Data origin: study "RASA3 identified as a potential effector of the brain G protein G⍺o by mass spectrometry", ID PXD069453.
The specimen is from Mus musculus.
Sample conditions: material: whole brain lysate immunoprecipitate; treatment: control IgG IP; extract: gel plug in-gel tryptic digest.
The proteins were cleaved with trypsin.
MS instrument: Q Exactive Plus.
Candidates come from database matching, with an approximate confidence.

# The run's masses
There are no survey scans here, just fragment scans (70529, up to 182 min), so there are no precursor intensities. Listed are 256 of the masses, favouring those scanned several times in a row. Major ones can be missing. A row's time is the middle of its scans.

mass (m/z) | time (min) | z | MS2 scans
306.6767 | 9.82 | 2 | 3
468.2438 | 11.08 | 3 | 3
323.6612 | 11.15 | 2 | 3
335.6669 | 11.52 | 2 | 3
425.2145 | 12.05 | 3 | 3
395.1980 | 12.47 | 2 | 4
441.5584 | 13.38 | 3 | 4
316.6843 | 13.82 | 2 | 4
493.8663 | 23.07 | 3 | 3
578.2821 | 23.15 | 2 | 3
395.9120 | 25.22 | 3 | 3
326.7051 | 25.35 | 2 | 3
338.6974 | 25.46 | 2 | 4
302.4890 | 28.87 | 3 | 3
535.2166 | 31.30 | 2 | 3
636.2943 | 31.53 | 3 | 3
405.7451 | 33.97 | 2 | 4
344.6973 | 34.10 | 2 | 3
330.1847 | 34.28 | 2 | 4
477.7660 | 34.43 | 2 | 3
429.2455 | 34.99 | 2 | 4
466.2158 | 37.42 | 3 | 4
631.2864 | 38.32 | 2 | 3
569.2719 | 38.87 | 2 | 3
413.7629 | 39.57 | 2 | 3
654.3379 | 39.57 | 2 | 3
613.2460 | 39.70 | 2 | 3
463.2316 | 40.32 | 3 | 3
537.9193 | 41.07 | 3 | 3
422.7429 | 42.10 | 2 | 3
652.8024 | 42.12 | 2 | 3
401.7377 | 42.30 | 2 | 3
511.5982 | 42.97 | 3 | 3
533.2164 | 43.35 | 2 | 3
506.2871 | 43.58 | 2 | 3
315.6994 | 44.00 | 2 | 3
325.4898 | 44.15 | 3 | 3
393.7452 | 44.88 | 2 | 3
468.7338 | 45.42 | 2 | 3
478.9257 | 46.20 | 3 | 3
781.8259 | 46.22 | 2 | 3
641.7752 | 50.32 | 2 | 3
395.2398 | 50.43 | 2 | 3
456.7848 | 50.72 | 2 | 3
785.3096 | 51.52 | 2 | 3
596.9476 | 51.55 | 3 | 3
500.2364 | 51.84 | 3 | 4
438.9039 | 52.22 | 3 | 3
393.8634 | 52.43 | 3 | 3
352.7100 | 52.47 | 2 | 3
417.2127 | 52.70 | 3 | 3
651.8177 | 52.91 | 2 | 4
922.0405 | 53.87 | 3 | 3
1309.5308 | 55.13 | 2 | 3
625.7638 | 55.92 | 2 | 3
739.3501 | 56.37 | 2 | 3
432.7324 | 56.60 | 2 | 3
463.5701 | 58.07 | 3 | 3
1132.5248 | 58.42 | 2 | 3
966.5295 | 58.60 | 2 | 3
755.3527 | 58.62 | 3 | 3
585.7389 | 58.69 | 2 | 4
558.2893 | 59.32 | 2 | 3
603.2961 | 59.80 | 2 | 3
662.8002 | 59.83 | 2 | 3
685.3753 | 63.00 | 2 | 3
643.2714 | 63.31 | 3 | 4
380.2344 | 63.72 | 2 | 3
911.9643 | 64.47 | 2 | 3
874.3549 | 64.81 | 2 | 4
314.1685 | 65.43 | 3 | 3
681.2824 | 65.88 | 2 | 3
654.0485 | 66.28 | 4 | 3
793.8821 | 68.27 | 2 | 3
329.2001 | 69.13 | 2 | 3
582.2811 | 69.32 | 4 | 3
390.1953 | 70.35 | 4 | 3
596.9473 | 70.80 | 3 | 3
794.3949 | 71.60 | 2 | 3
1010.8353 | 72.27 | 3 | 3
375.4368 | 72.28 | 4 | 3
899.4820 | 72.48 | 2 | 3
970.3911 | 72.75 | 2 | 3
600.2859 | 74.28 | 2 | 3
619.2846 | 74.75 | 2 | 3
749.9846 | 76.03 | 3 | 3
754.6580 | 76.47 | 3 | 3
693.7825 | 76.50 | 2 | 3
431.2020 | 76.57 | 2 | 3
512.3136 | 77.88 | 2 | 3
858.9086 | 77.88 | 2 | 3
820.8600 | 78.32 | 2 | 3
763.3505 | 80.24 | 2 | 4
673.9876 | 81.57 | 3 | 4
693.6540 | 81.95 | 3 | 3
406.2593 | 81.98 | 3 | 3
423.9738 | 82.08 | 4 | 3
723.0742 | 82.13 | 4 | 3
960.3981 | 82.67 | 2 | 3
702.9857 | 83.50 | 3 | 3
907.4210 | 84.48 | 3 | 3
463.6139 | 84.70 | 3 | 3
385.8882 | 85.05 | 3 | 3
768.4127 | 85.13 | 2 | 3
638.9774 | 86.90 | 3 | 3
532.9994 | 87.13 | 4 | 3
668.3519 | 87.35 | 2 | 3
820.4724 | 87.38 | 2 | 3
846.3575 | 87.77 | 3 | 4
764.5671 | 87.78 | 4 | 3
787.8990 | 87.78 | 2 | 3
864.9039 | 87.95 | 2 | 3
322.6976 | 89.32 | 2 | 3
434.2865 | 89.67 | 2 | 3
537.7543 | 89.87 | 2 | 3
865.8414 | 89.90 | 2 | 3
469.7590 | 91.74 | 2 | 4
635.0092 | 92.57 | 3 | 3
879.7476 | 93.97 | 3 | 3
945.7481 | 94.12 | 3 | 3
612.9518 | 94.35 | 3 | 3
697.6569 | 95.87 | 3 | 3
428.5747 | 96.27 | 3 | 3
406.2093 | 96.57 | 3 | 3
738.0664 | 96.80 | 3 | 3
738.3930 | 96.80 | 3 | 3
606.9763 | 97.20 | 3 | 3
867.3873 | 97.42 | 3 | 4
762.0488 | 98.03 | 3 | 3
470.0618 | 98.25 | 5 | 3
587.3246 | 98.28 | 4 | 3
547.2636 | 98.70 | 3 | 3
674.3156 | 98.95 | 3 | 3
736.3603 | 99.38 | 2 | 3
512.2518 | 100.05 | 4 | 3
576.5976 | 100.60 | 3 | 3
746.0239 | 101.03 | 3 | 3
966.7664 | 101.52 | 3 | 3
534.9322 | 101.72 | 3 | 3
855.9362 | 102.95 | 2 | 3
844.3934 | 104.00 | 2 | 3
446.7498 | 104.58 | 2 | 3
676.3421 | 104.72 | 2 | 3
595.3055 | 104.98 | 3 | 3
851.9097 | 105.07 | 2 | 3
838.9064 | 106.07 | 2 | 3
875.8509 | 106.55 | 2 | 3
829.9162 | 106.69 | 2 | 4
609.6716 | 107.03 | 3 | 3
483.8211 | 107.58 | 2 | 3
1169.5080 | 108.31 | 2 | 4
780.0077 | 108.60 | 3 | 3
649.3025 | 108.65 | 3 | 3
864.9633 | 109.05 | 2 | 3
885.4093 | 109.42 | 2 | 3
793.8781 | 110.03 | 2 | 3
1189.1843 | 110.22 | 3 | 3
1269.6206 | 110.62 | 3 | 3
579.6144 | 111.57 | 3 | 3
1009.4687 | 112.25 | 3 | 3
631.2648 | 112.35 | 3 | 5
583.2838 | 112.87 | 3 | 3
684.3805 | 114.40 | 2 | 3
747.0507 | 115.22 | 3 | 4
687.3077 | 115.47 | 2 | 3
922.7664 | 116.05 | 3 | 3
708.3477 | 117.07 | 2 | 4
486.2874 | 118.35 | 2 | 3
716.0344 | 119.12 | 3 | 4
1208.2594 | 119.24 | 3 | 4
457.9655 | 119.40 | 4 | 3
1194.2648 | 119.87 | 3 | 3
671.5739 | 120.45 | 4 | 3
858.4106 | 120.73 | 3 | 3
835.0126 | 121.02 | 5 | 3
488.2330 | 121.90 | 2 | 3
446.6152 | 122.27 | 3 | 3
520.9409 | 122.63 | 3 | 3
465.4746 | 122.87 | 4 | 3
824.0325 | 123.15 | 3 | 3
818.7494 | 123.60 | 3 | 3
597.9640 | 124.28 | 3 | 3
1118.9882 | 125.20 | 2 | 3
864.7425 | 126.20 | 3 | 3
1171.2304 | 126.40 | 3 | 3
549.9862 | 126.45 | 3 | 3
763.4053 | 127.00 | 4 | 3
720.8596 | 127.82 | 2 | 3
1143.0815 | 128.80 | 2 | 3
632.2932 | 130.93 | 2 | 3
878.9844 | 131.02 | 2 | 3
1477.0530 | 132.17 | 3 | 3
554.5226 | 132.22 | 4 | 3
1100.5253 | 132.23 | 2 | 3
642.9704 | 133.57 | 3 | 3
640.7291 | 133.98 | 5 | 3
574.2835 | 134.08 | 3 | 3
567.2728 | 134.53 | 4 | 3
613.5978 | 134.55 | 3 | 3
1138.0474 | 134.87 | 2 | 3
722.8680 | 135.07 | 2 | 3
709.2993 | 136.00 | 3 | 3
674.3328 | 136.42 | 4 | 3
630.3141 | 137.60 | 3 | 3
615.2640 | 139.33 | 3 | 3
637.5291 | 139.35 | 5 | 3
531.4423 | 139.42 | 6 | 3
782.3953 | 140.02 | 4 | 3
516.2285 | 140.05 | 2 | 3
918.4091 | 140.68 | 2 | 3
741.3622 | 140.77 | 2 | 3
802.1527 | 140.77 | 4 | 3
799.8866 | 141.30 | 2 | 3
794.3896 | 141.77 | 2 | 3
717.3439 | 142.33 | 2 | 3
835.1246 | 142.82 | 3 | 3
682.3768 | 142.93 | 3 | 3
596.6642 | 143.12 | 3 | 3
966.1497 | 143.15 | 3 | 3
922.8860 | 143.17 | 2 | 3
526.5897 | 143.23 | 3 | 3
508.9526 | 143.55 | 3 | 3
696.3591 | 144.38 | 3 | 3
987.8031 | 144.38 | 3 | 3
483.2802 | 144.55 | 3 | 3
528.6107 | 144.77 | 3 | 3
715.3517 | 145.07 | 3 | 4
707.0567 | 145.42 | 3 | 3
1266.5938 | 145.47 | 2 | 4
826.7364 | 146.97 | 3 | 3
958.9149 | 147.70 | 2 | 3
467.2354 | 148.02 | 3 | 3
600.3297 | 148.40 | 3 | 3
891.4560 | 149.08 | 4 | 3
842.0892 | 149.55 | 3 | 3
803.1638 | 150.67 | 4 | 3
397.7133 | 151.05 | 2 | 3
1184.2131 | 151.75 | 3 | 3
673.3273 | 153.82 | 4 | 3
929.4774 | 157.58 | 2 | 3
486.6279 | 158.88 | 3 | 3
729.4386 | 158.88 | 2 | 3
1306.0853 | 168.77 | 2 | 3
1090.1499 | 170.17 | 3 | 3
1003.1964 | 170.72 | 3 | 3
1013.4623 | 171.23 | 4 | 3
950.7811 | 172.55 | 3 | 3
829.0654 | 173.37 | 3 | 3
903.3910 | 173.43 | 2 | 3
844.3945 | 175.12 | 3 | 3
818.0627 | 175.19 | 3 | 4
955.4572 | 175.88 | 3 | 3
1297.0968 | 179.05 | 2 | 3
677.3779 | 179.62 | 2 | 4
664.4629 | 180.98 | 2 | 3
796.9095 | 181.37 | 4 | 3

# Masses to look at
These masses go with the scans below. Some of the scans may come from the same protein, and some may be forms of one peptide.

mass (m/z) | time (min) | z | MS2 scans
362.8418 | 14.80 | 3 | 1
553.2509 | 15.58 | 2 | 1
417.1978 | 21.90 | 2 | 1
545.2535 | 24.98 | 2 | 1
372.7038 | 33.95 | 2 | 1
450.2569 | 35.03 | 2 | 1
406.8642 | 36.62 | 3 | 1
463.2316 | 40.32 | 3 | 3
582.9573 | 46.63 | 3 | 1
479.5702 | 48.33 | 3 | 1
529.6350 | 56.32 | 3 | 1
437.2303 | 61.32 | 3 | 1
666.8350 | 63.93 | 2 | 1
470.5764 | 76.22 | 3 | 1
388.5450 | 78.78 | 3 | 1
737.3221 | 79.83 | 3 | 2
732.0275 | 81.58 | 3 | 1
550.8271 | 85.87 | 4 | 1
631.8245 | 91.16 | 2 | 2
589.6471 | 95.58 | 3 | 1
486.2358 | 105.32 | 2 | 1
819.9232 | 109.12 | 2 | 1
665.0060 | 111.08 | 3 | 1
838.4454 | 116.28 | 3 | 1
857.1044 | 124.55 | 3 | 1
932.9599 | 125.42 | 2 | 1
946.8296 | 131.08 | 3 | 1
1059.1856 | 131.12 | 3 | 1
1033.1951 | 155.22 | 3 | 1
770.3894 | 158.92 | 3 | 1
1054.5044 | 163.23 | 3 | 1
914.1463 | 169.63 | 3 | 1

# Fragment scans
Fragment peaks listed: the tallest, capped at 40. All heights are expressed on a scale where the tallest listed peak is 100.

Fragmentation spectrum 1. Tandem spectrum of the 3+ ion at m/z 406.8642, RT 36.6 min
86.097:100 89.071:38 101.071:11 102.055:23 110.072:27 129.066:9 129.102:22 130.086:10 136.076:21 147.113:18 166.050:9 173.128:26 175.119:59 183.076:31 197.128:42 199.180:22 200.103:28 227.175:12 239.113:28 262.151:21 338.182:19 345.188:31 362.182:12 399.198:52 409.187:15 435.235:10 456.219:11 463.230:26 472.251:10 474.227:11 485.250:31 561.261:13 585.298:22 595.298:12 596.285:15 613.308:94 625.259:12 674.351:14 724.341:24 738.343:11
Proposed peptide: ELTHLSEM(+15.99)SR (prob. 0.99)
Protein: 3',5'-cyclic-AMP phosphodiesterase 4D (Pde4d, Q01063) (or a close relative)
Assigned peaks:
ion	m/z
imm L/I	86.10
y_1	175.12
y_3-CH4SO	345.19
imm H	110.07
b_4-H2O	463.23
a_1	102.06
y_2	262.15
internal-HLS	338.18
y_3	409.19
y_6-CH4SO	674.35
y_5-CH4SO	561.26
y_5	625.26
y_6	738.34
y_4-CH4SO	474.23

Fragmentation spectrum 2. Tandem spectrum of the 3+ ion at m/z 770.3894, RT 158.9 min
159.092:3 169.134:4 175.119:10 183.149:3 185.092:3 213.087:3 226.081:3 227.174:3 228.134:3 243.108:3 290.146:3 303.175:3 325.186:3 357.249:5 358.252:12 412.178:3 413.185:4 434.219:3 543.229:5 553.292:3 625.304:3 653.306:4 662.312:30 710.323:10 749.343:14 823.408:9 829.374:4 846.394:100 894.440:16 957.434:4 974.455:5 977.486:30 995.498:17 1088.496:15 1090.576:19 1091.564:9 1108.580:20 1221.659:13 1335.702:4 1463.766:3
Proposed peptide: (-17.03)-QGAIYHGLATLLNQPSPMMQR (prob. 0.99)
Protein: Afadin (Afdn, Q9QZQ1)
Assigned peaks:
ion	m/z
y_7	846.39
b_10-H2O	977.49
y_5	662.31
b_11	1108.58
b_11-H2O	1090.58
b_10	995.50
b_9	894.44
y_9	1088.50
y_6	749.34
b_12	1221.66
b_7	710.32
y_1	175.12
b_8	823.41
b_11-NH3	1091.56
y_8	974.46
b_13	1335.70
internal-PSPM	413.19
b_6	653.31
y_8-NH3	957.43
y_7-NH3	829.37
y_3	434.22
a_6	625.30
internal-NQ	243.11
internal-PS	185.09
b_14	1463.77
y_2	303.18
internal-LL	227.17
internal-LN	228.13

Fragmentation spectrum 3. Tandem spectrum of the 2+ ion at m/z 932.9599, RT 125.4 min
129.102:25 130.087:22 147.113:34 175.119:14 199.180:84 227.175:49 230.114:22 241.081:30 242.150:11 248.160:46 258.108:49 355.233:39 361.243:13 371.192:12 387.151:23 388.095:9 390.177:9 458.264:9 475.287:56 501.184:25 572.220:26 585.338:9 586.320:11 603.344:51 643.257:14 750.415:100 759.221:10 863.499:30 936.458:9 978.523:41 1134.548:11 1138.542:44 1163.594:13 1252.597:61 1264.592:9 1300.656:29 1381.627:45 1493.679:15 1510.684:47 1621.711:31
Proposed peptide: LLQEENC(+57.02)DIFQNLTK (prob. 0.99)
Protein: 3',5'-cyclic-AMP phosphodiesterase 4D (Pde4d, Q01063)
Assigned peaks:
ion	m/z
y_6	750.42
a_2	199.18
y_10	1252.60
y_4	475.29
y_5	603.34
b_2	227.18
internal-QE	258.11
y_12	1510.68
y_2	248.16
y_11	1381.63
y_9	1138.54
y_8	978.52
b_3	355.23
y_1	147.11
y_13-NH3	1621.71
y_7	863.50
y_1-H2O	129.10
internal-QEE	387.15
internal-QE-CO	230.11
y_1-NH3	130.09
y_3	361.24
internal-LQE	371.19
internal-LQ	242.15
y_5-NH3	586.32
internal-FQN	390.18
y_5-H2O	585.34
y_4-NH3	458.26

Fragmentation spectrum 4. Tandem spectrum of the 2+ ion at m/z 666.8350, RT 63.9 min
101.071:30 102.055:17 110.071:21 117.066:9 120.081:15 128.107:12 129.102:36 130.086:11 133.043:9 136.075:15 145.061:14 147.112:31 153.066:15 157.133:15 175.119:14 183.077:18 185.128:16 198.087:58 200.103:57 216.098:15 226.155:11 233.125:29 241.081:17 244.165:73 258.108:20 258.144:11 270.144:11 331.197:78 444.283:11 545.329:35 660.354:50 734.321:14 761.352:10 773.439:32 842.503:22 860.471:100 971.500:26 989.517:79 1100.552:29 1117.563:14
Proposed peptide: GSAQESLDTISPK (prob. 0.99)
Protein: Microtubule-associated protein 2 (Map2, P20357)
Assigned peaks:
ion	m/z
y_8	860.47
y_9	989.52
y_3	331.20
y_2	244.17
b_3-H2O	198.09
internal-AQ	200.10
y_6	660.35
y_1-H2O	129.10
y_5	545.33
y_7	773.44
y_1	147.11
imm Q	101.07
y_10-NH3	1100.55
y_9-H2O	971.50
internal-QE	258.11
imm E	102.06
b_3	216.10
b_2	145.06
y_10	1117.56
y_4	444.28
y_2-H2O	226.16
y_1-NH3	130.09
a_2	117.07

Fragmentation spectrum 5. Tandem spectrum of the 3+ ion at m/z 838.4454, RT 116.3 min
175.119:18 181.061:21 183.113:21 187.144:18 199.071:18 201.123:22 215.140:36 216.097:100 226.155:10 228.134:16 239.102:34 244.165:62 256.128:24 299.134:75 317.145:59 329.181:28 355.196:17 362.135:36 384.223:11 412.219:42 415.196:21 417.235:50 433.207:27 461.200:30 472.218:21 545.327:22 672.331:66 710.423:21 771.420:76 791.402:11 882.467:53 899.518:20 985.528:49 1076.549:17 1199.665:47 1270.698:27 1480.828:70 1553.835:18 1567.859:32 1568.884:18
Proposed peptide: SQTLNPASFSPLATQAKPEKPSTL (prob. 0.90)
Protein: Afadin (Afdn, Q9QZQ1)
Assigned peaks:
ion	m/z
b_2	216.10
y_7	771.42
b_3-H2O	299.13
y_14	1480.83
b_3	317.15
y_4	417.24
y_19++	985.53
y_11	1199.67
b_4-H2O	412.22
y_2-H2O	215.14
y_15	1567.86
y_6-NH3++	329.18
y_12	1270.70
internal-PAS	256.13
y_5	545.33
y_8	899.52
b_2-NH3	199.07
internal-KPE	355.20
internal-LN	228.13
internal-KP	226.16

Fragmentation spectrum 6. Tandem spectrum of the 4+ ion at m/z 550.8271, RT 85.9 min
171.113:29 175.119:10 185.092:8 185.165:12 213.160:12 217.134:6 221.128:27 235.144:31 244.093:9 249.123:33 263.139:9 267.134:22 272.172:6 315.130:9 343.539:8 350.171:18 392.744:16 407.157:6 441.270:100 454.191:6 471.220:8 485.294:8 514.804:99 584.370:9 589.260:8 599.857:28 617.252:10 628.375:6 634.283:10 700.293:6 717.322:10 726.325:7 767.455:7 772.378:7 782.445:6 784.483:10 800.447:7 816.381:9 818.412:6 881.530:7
Proposed peptide: no confident match

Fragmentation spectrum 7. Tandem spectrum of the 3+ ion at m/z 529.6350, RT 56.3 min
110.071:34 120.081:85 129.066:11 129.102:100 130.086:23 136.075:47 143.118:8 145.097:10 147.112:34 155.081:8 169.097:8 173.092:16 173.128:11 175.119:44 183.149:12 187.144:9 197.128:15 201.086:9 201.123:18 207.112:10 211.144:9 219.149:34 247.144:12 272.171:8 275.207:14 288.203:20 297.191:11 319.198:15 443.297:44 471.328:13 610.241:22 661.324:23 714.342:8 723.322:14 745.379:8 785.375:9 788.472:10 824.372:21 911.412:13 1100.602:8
Proposed peptide: FVLKNENDAIPAKK (prob. 0.90)
Protein: Afadin (Afdn, Q9QZQ1)
Assigned peaks:
ion	m/z
y_1-H2O	129.10
imm F	120.08
y_4	443.30
y_1	147.11
a_2	219.15
y_1-NH3	130.09
y_2	275.21
b_2	247.14
internal-PAK	297.19

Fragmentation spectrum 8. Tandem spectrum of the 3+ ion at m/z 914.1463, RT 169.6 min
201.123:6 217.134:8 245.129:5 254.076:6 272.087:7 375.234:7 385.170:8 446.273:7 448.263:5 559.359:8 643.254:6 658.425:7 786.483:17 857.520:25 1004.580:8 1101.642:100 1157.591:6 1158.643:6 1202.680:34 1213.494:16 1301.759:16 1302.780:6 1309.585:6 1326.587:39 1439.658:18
Proposed peptide: N(+0.98)SSIASDIHGDDLIVTPFAQVLASLR (prob. 0.85)
Protein: 3',5'-cyclic-AMP phosphodiesterase 4D (Pde4d, Q01063)
Assigned peaks:
ion	m/z
y_10	1101.64
b_13	1326.59
y_11	1202.68
y_8	857.52
b_14	1439.66
y_7	786.48
b_12	1213.49
y_12	1301.76
y_9	1004.58
b_4-H2O	385.17
internal-PF-CO	217.13
y_5	559.36
y_3	375.23
b_3-H2O	272.09
y_4	446.27
y_6	658.43
internal-SI	201.12
internal-PF	245.13

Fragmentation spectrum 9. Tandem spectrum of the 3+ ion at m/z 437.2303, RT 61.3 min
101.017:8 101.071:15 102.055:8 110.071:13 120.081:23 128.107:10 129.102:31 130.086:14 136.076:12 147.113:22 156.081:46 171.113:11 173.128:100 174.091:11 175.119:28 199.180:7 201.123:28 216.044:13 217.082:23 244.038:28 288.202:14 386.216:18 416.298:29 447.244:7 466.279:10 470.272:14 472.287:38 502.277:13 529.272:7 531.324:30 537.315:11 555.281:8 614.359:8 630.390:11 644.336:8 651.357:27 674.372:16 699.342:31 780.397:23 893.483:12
Proposed peptide: TVTDLENAYKR (prob. 0.99)
Protein: Beta-hexosaminidase subunit beta (Hexb, P20060)
Assigned peaks:
ion	m/z
a_2	173.13
b_2	201.12
y_1	175.12
y_5	651.36
y_6	780.40
y_7	893.48
imm Y	136.08
y_4	537.32
y_3	466.28
y_9++	555.28
imm E	102.06
y_7++	447.24

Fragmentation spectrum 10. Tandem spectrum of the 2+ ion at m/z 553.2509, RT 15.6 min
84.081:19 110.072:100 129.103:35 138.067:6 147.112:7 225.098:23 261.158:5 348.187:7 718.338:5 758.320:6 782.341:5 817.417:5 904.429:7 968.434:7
Proposed peptide: HSVSEM(+15.99)ASNK (prob. 0.99)
Protein: 3',5'-cyclic-AMP phosphodiesterase 4D (Pde4d, Q01063)
Assigned peaks:
ion	m/z
imm H	110.07
y_1-H2O	129.10
b_2	225.10
imm K-NH3	84.08
y_9	968.43
y_1	147.11
y_3	348.19
b_7	758.32
y_7	782.34
y_7-CH4SO	718.34
y_2	261.16

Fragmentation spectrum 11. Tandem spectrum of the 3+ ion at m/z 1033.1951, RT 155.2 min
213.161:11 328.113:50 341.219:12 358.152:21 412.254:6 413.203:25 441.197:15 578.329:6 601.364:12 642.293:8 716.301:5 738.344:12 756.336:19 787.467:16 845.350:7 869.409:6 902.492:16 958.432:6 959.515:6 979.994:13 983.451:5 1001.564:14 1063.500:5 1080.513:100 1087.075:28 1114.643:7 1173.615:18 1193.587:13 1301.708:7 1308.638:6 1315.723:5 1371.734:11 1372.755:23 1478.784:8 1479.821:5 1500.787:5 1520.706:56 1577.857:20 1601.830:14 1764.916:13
Proposed peptide: IVQATTLLTMDKYVPDDIPNINSTC(+57.02)FK (prob. 0.99)
Protein: Afadin (Afdn, Q9QZQ1)
Assigned peaks:
ion	m/z
y_9	1080.51
y_13	1520.71
internal-PDD	328.11
b_14	1577.86
y_6	756.34
internal-PDDI	441.20
y_10	1193.59
b_3	341.22
b_2	213.16
b_13	1478.78
y_5	642.29
b_4	412.25
y_11	1308.64
y_7	869.41
y_9-NH3	1063.50
b_12	1315.72
y_8	983.45

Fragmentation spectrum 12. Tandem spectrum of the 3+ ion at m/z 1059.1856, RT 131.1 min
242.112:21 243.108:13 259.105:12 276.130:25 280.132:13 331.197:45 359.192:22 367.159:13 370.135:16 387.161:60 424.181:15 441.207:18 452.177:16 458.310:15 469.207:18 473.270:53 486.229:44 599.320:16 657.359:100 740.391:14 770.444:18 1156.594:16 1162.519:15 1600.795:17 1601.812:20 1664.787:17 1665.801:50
Proposed peptide: SGNQVSEYISNTFLDKQHEVEIPSPTQK (prob. 0.60)
Protein: 3',5'-cyclic-AMP phosphodiesterase 4D (Pde4d, Q01063), if the peptide is right
Assigned peaks:
ion	m/z
y_6	657.36
b_4	387.16
y_4	473.27
b_5	486.23
y_3-NH3	359.19
y_7	770.44
b_5-NH3	469.21
b_4-NH3	370.14
b_11-NH3	1162.52
internal-NQ	243.11
b_3	259.11

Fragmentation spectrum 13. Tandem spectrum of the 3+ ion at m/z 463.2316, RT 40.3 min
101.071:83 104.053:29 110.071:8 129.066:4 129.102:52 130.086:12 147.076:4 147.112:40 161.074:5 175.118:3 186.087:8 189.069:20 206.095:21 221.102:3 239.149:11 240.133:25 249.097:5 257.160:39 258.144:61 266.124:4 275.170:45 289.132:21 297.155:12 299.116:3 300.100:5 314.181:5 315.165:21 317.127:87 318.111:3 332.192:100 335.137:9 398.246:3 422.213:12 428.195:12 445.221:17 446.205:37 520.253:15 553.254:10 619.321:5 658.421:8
Proposed peptide: no confident match

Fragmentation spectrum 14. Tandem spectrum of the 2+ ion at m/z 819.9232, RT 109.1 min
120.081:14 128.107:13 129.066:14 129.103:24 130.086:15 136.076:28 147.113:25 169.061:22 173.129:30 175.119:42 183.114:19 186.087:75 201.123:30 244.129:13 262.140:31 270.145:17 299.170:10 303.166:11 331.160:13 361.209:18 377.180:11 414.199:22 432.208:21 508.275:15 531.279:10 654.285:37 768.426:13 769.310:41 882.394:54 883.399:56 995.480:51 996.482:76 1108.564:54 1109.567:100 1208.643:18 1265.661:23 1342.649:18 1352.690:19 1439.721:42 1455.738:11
Proposed peptide: VTSSGVLLLDNYSDR (prob. 0.99)
Protein: 3',5'-cyclic-AMP phosphodiesterase 4D (Pde4d, Q01063) (or a close relative)
Assigned peaks:
ion	m/z
y_7 isotope	883.40
y_9	1108.56
y_7	882.39
y_8	995.48
y_1	175.12
y_6	769.31
y_5	654.29
b_2	201.12
a_2	173.13
imm Y	136.08
b_5-H2O	414.20
b_5	432.21
b_2-H2O	183.11
b_3-H2O	270.15
internal-SSGV	331.16
internal-SGV	244.13
y_3	377.18
b_6	531.28

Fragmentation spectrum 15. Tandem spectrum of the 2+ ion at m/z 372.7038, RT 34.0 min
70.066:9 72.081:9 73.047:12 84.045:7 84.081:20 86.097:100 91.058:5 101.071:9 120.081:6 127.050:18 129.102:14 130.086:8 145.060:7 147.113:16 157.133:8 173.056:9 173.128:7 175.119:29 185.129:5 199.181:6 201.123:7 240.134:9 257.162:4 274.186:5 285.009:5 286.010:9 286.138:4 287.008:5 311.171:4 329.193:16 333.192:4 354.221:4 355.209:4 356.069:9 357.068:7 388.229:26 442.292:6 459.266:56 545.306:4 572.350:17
Proposed peptide: GDLANVR (prob. 0.75)
Protein: Dynactin subunit 5 (Dctn5, Q9QZB9), if the peptide is right
Assigned peaks:
ion	m/z
imm L/I	86.10
y_4	459.27
y_1	175.12
y_3	388.23
y_5	572.35
imm V	72.08
b_2	173.06
internal-LA-CO	157.13
a_2	145.06
internal-LA	185.13
y_2	274.19
y_2-NH3	257.16
b_3	286.14

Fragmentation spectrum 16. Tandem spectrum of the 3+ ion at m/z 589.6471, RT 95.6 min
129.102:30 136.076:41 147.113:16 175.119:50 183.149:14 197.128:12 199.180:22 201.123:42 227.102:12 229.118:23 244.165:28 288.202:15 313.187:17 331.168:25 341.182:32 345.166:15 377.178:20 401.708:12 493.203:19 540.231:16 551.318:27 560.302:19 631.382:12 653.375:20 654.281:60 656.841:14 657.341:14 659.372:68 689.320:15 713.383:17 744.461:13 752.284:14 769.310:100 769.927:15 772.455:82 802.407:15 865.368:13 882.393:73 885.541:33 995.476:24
Against scan 14, the neutral mass is about 128.09 Da heavier. Shared peaks include scan 14's y_1, y_3, y_5, y_6, y_7 and y_8. Moved by the same mass: that scan's b_5 to 560.30 (b_6 here), b_6 to 659.37 (b_7 here).
Proposed peptide: KVTSSGVLLLDNYSDR (prob. 0.99)
Protein: 3',5'-cyclic-AMP phosphodiesterase 4D (Pde4d, Q01063) (or a close relative)
Assigned peaks:
ion	m/z
y_6	769.31
b_8	772.46
y_7	882.39
b_7	659.37
y_5	654.28
y_1	175.12
internal-VT	201.12
imm Y	136.08
b_9	885.54
y_8	995.48
internal-LD	229.12
y_3	377.18
b_6	560.30
y_6-NH3	752.28
a_8	744.46
y_7-NH3	865.37

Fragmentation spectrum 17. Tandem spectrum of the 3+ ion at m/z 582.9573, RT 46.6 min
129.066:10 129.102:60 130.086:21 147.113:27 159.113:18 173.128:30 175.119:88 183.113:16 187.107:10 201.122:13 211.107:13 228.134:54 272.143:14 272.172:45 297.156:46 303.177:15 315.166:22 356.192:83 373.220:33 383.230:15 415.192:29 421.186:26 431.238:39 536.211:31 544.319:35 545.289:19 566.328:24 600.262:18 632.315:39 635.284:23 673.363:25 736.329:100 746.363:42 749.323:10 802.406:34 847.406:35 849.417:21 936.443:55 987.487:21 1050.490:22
Proposed peptide: KLM(+15.99)HSSSLTNSC(+57.02)IPR (prob. 0.90)
Protein: 3',5'-cyclic-AMP phosphodiesterase 4D (Pde4d, Q01063)
Assigned peaks:
ion	m/z
y_1	175.12
y_2	272.17
y_6	746.36
y_5	632.32
y_7	847.41
y_4	545.29
Probable second peptide in the scan: INSITVDNC(+57.02)K [z=2] - y_1 147.11, b_2 228.13, b_3 315.17, y_3 421.19, y_4 536.21, y_5 635.28, y_6 736.33, y_7 849.42, y_8 936.44, y_9 1050.49

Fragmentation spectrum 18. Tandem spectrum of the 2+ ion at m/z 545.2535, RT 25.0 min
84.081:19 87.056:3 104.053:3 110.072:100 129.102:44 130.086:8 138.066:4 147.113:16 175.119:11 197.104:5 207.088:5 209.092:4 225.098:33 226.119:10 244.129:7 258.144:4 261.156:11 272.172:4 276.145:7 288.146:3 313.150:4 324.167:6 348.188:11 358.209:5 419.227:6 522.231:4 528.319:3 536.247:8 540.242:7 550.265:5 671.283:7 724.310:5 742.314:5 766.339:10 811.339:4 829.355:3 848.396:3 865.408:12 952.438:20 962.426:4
Compared with scan 10, this peptide measures about 15.99 Da lighter. Shared peaks include scan 10's b_2, y_1, y_2 and y_3. Moved by the same mass: that scan's b_7 to 742.31, y_7 to 766.34, y_9 to 952.44.
Proposed peptide: HSVSEMASNK (prob. 0.99)
Protein: 3',5'-cyclic-AMP phosphodiesterase 4D (Pde4d, Q01063)
Assigned peaks:
ion	m/z
imm H	110.07
y_1-H2O	129.10
b_2	225.10
y_9	952.44
imm K-NH3	84.08
y_1	147.11
y_8	865.41
y_3	348.19
y_2	261.16
y_7	766.34
parent-H2O++	536.25
y_1-NH3	130.09
b_6	671.28
b_5	540.24
y_2-NH3	244.13
y_4	419.23
b_3	324.17
b_7	742.31
b_7-H2O	724.31
y_5	550.27
a_2	197.10
b_2-H2O	207.09
b_8-H2O	811.34
b_5-H2O	522.23
imm N	87.06
imm M	104.05
b_8	829.36

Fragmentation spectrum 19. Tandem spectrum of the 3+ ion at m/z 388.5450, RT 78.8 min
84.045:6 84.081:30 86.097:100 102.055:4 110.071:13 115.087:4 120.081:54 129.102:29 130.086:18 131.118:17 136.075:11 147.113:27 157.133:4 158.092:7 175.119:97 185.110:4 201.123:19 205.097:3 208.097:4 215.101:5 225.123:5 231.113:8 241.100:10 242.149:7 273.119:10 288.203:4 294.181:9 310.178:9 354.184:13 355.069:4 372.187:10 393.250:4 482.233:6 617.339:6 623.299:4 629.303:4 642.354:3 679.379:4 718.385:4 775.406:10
Proposed peptide: LQFGTSHVFK (prob. 0.99)
Protein: Afadin (Afdn, Q9QZQ1)
Assigned peaks:
ion	m/z
imm L/I	86.10
imm F	120.08
imm K-NH3	84.08
y_1-H2O	129.10
y_1	147.11
y_1-NH3	130.09
imm H	110.07
y_7	775.41
b_3-NH3	372.19
y_2	294.18
b_2	242.15
y_5	617.34
imm Q-NH3	84.05
b_2-NH3	225.12
y_3	393.25
y_6	718.39
internal-FG	205.10

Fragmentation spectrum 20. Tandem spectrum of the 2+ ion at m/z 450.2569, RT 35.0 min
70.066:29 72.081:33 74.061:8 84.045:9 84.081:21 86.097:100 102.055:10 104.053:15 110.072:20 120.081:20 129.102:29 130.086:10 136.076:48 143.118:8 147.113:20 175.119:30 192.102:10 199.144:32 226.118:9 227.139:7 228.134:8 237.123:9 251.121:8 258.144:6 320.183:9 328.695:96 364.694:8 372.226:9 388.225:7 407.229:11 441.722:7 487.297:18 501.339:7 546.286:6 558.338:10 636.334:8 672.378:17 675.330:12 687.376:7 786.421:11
Proposed peptide: INNAVNVR (prob. 0.99)
Protein: Threonine--tRNA ligase 2, cytoplasmic (Tars3, Q8BLY2)
Assigned peaks:
ion	m/z
imm L/I	86.10
imm V	72.08
y_1	175.12
y_4	487.30
y_6	672.38
y_7	786.42
y_5	558.34
b_2	228.13

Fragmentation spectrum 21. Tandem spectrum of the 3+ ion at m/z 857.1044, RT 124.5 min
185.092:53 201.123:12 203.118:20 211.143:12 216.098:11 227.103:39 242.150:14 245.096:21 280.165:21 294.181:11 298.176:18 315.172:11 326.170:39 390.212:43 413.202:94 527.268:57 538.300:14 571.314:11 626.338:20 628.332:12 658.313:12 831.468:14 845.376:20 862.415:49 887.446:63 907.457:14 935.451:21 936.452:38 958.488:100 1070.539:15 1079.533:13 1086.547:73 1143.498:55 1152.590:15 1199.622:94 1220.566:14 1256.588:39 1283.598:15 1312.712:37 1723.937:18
Proposed peptide: SPLDPM(+15.99)TSPGSGLILQANFVHSQR with an M+1 precursor (prob. 0.95)
Protein: 3',5'-cyclic-AMP phosphodiesterase 4D (Pde4d, Q01063)
Assigned peaks:
ion	m/z
y_8	958.49
y_10	1199.62
b_4	413.20
y_9	1086.55
y_7	887.45
y_4	527.27
b_12	1143.50
b_2	185.09
y_3	390.21
b_13	1256.59
internal-PLD	326.17
b_10-CH4SO isotope	936.45
y_11	1312.71
b_3-H2O	280.17
internal-PM(+15.99)	245.10
b_10-CH4SO	935.45
b_8	845.38
y_5	626.34
y_16	1723.94
b_3	298.18
internal-LQ	242.15
internal-PL	211.14
internal-SQ	216.10

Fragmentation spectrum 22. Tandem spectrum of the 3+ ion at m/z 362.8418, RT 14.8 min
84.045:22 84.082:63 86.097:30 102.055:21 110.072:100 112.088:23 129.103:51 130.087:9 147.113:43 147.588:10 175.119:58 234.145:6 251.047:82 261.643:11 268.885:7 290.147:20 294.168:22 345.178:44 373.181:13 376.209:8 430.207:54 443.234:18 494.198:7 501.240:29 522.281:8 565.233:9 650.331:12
Proposed peptide: HRVEAGM(+15.99)DR (prob. 0.99)
Protein: Afadin (Afdn, Q9QZQ1)
Assigned peaks:
ion	m/z
imm H	110.07
y_1	175.12
y_4-CH4SO	430.21
y_5-CH4SO	501.24
imm R-NH3	112.09
imm E-H2O	84.05
b_2	294.17
imm E	102.06
y_2	290.15
y_3-CH4SO	373.18
b_4++	261.64
b_2++	147.59
b_3-NH3	376.21
b_4	522.28

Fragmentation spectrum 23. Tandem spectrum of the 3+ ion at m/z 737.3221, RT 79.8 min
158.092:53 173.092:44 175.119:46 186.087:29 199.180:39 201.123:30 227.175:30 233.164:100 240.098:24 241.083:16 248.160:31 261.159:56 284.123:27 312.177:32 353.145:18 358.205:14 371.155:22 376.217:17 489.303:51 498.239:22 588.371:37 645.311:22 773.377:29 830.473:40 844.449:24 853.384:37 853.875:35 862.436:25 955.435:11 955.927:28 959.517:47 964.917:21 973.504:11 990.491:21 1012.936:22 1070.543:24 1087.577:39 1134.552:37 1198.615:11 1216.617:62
Proposed peptide: NAN(+0.98)GFPYREEEEGAFGEHR (prob. 0.40)
Protein: Microtubule-associated protein 2 (Map2, P20357), if the peptide is right
Assigned peaks:
ion	m/z
a_2	158.09
y_1	175.12
y_14++	853.38
y_2	312.18
b_2	186.09
y_7	773.38
y_17++	1012.94
y_5	645.31
y_4	498.24
y_16++	955.44

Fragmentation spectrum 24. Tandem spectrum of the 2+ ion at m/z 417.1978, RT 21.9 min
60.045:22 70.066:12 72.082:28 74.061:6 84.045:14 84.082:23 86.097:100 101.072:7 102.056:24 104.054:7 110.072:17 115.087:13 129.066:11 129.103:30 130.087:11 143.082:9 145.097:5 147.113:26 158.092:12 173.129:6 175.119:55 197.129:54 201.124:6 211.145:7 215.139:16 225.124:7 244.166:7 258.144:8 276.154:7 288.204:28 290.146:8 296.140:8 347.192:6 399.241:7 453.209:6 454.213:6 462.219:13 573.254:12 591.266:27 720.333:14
Proposed peptide: EIEDAEK (prob. 0.70); else ELEDAEK (prob. 0.25)
Protein: S-adenosylhomocysteine hydrolase-like protein 1 (Ahcyl1, Q80SW1) (or a close relative)
Assigned peaks under the best match:
ion	m/z
imm L/I	86.10
y_1-H2O	129.10
y_5	591.27
y_1	147.11
a_1	102.06
imm K-NH3	84.08
a_2	215.14
imm E-H2O	84.05
y_4	462.22
y_5-H2O	573.25
y_1-NH3	130.09
y_2-H2O	258.14
y_5++	296.14
y_2	276.15
b_2-H2O	225.12
y_3	347.19

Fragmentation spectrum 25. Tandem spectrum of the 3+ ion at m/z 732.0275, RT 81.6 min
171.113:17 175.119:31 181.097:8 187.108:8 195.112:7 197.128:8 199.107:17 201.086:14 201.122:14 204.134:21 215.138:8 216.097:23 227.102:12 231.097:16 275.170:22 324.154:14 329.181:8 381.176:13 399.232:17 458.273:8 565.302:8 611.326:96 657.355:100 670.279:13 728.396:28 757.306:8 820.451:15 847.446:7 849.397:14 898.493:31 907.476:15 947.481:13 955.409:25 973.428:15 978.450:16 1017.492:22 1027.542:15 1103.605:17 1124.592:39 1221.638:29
Proposed peptide: SQGGGDSVSPTPPEGLAPGVEAGK (prob. 0.90)
Protein: Active breakpoint cluster region-related protein (Abr, Q5SSL4)
Assigned peaks:
ion	m/z
y_7	657.36
y_13++	611.33
y_12	1124.59
y_10	898.49
y_13	1221.64
y_8	728.40
b_11-H2O	955.41
b_2	216.10
y_3	275.17
y_2	204.13
internal-GL	171.11
internal-PT	199.11
b_11	973.43
y_11	1027.54
internal-EA	201.09
internal-PPE	324.15
b_8-H2O	670.28
internal-PPEG	381.18
internal-PE	227.10
y_7++	329.18
internal-PT-H2O	181.10
b_9-H2O	757.31
y_2-NH3	187.11
internal-PP	195.11

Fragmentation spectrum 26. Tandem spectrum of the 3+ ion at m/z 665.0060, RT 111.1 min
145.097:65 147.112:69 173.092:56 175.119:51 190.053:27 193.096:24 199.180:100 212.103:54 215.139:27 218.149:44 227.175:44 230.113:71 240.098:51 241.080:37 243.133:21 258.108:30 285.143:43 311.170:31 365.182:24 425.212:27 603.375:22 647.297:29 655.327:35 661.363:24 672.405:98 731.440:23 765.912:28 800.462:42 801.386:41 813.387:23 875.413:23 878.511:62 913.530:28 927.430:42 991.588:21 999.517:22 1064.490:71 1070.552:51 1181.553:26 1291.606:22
Relative to scan 3, the neutral mass is about 128.09 Da heavier. The peaks in common include scan 3's b_2 and y_1. Shifted by that mass: that scan's y_4 to 603.38 (y_5 here), y_5 to 731.44 (y_6 here), y_6 to 878.51 (y_7 here), y_7 to 991.59 (y_8 here).
Proposed peptide: LLQEENC(+57.02)DIFQNLTKK (prob. 0.90)
Protein: 3',5'-cyclic-AMP phosphodiesterase 4D (Pde4d, Q01063)
Assigned peaks:
ion	m/z
a_2	199.18
y_1	147.11
y_7	878.51
b_2	227.18
y_14-NH3++	875.41
y_6	731.44
y_5	603.38
y_8	991.59

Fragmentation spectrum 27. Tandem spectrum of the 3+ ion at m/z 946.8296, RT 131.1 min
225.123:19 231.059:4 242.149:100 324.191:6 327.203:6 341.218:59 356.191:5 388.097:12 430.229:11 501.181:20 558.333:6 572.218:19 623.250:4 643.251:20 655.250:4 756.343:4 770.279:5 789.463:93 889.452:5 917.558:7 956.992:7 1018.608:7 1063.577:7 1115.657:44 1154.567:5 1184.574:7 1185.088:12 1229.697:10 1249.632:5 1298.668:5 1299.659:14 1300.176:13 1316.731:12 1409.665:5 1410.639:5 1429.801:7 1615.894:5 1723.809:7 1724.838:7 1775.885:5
Proposed peptide: IQVLQNMVHC(+57.02)ADLSNPTKPLQLYR (prob. 0.99)
Protein: 3',5'-cyclic-AMP phosphodiesterase 4D (Pde4d, Q01063)
Assigned peaks:
ion	m/z
b_2	242.15
y_6	789.46
b_3	341.22
y_9	1115.66
b_2-NH3	225.12
y_11	1316.73
y_10	1229.70
y_20-NH3++	1184.57
y_16++	956.99
y_7	917.56
b_15	1723.81
y_8	1018.61
b_9	1063.58
y_12	1429.80
y_9++	558.33
b_3-NH3	324.19
internal-PTK	327.20
internal-LQN	356.19
y_21++	1249.63
y_14	1615.89
b_12	1409.67

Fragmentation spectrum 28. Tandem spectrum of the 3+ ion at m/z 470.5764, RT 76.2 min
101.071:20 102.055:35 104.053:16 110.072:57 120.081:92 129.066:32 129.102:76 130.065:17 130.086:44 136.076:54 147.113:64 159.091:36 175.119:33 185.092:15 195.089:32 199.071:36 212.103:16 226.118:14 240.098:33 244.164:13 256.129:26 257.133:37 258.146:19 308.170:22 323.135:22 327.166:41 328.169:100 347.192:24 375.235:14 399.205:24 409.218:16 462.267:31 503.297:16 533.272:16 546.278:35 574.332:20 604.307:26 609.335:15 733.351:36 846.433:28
Proposed peptide: QQLGHIEAWAEK (prob. 0.99)
Protein: Afadin (Afdn, Q9QZQ1)
Assigned peaks:
ion	m/z
y_1-H2O	129.10
y_1	147.11
imm H	110.07
y_1-NH3	130.09
imm W	159.09
y_6	733.35
b_5-H2O	546.28
imm E	102.06
b_2-NH3	240.10
y_7	846.43
y_5	604.31
y_3	347.19
internal-LGH	308.17
a_1	101.07
y_2-H2O	258.15
b_4-H2O	409.22
y_4	533.27

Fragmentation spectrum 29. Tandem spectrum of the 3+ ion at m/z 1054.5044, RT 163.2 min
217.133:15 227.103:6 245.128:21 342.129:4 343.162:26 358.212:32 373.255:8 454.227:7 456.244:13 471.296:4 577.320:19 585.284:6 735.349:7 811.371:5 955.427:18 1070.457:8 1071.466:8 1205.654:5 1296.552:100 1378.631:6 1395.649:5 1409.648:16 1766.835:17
Proposed peptide: DVQLEEDPDLQLPFLLPEDGYSC(+57.02)DVVR (prob. 0.90)
Protein: Afadin (Afdn, Q9QZQ1)
Assigned peaks:
ion	m/z
y_11	1296.55
internal-LPF	358.21
b_3	343.16
internal-PF	245.13
y_8	955.43
y_15	1766.84
y_12	1409.65
internal-PF-CO	217.13
b_4	456.24
y_3	373.26
y_9 isotope	1071.47
y_9	1070.46
y_6	735.35
internal-PDLQ	454.23
b_12-NH3	1378.63
internal-PE	227.10
b_5	585.28
b_12	1395.65
internal-EDP	342.13
internal-LPFL	471.30

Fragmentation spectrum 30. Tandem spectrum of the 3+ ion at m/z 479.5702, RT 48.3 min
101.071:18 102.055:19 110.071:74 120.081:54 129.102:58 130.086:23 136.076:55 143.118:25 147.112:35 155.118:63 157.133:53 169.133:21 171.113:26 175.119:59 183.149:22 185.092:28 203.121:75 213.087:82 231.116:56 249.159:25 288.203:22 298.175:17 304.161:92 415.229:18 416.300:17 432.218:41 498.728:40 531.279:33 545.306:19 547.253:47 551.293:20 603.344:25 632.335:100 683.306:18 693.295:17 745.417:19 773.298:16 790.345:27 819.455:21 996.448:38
Proposed peptide: VMLPPGAQHSDER (prob. 0.90)
Protein: Afadin (Afdn, Q9QZQ1)
Assigned peaks:
ion	m/z
y_2	304.16
a_2	203.12
imm H	110.07
y_1	175.12
b_2	231.12
y_10++	547.25
y_9++	498.73
y_9	996.45
imm E	102.06
imm Q	101.07

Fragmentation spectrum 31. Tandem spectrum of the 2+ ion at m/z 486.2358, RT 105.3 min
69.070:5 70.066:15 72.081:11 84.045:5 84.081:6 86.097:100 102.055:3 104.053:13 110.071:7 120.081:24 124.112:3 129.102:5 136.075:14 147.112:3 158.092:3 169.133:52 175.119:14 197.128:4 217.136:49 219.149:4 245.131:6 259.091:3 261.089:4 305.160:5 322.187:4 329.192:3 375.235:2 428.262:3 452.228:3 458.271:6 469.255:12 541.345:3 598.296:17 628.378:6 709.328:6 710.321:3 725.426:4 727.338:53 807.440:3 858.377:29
Proposed peptide: IMEEFFR (prob. 0.95)
Protein: 3',5'-cyclic-AMP phosphodiesterase 4D (Pde4d, Q01063) (or a close relative)
Assigned peaks:
ion	m/z
imm L/I	86.10
y_5	727.34
a_2	217.14
y_6	858.38
imm F	120.08
y_4	598.30
y_1	175.12
imm M	104.05
y_3	469.26
b_2	245.13
y_5-H2O	709.33
y_2-NH3	305.16
imm E-H2O	84.05
internal-ME	261.09
y_2	322.19
y_3-NH3	452.23
imm E	102.06
internal-EE	259.09
y_1-NH3	158.09

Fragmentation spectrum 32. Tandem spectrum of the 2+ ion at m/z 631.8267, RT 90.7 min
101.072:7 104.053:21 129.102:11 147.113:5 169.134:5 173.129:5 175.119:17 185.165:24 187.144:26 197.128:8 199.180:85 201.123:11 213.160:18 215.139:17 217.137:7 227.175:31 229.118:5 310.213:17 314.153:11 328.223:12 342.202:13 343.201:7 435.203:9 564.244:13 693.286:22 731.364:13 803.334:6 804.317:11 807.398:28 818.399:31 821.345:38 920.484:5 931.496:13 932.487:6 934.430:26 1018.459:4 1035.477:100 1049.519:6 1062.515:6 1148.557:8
Proposed peptide: LSMLSGELEQR (prob. 0.95)
Protein: Coiled-coil domain-containing protein 92 (Ccdc92, Q8VDN4)
Assigned peaks:
ion	m/z
y_7	818.40
imm M	104.05
y_1	175.12
y_6	731.36
y_8	931.50
b_2	201.12
b_3-H2O	314.15
imm Q	101.07
y_9	1062.52
a_2	173.13
Probable second peptide in the scan: IITLQEEMER [z=2] - b_2 227.18, b_3 328.22, y_3 435.20, y_4 564.24, y_5 693.29, y_6 821.35, y_7 934.43, y_8 1035.48, y_9 1148.56

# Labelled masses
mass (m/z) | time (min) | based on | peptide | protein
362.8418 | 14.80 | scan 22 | HRVEAGM(+15.99)DR | Afdn
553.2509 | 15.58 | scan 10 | HSVSEM(+15.99)ASNK | Pde4d
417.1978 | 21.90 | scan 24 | EIEDAEK (I or L uncertain) | Ahcyl1 (or a close relative)
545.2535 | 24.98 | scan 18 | HSVSEMASNK | Pde4d
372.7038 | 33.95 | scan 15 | GDLANVR (uncertain) | Dctn5, if the peptide is right
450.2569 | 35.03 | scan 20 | INNAVNVR | Tars3
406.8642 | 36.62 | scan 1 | ELTHLSEM(+15.99)SR | Pde4d (or a close relative)
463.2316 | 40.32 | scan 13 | unknown | -
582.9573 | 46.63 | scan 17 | KLM(+15.99)HSSSLTNSC(+57.02)IPR | Pde4d
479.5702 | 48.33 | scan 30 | VMLPPGAQHSDER | Afdn
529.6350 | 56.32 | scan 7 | FVLKNENDAIPAKK | Afdn
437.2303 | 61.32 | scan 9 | TVTDLENAYKR | Hexb
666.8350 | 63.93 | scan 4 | GSAQESLDTISPK | Map2
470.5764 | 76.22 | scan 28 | QQLGHIEAWAEK | Afdn
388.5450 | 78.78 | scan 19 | LQFGTSHVFK | Afdn
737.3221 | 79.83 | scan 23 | NAN(+0.98)GFPYREEEEGAFGEHR (only a guess) | Map2, if the peptide is right
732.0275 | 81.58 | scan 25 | SQGGGDSVSPTPPEGLAPGVEAGK | Abr
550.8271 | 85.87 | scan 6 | unknown | -
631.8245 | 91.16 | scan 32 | LSMLSGELEQR | Ccdc92
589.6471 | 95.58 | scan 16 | KVTSSGVLLLDNYSDR | Pde4d (or a close relative)
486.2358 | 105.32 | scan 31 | IMEEFFR | Pde4d (or a close relative)
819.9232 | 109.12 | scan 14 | VTSSGVLLLDNYSDR | Pde4d (or a close relative)
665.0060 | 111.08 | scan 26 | LLQEENC(+57.02)DIFQNLTKK | Pde4d
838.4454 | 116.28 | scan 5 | SQTLNPASFSPLATQAKPEKPSTL | Afdn
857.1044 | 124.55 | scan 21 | SPLDPM(+15.99)TSPGSGLILQANFVHSQR with an M+1 precursor | Pde4d
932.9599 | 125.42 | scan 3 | LLQEENC(+57.02)DIFQNLTK | Pde4d
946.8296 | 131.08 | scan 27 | IQVLQNMVHC(+57.02)ADLSNPTKPLQLYR | Pde4d
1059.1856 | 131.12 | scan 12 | SGNQVSEYISNTFLDKQHEVEIPSPTQK (uncertain) | Pde4d, if the peptide is right
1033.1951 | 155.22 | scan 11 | IVQATTLLTMDKYVPDDIPNINSTC(+57.02)FK | Afdn
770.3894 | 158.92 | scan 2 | (-17.03)-QGAIYHGLATLLNQPSPMMQR | Afdn
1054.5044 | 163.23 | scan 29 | DVQLEEDPDLQLPFLLPEDGYSC(+57.02)DVVR | Afdn
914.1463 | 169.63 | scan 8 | N(+0.98)SSIASDIHGDDLIVTPFAQVLASLR | Pde4d

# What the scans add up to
- Scans 1, 3, 8, 10, 14, 16, 17, 18, 21, 26, 27 and 31: 11 peptides of 3',5'-cyclic-AMP phosphodiesterase 4D (Pde4d, Q01063). These scans cover residues 103-126, 148-173, 237-246, 254-263, 308-322, 481-496, 532-571 and 577-583 of its 747 residues. 4 of the peptides could also come from a close relative. Scan 12 may belong here too.
- Scans 2, 5, 7, 11, 19, 22, 28, 29 and 30: 9 peptides of Afadin (Afdn, Q9QZQ1). These scans cover residues 126-139, 300-312, 489-498, 821-832, 846-872, 920-946, 1092-1112, 1290-1298 and 1445-1468 of its 1820 residues.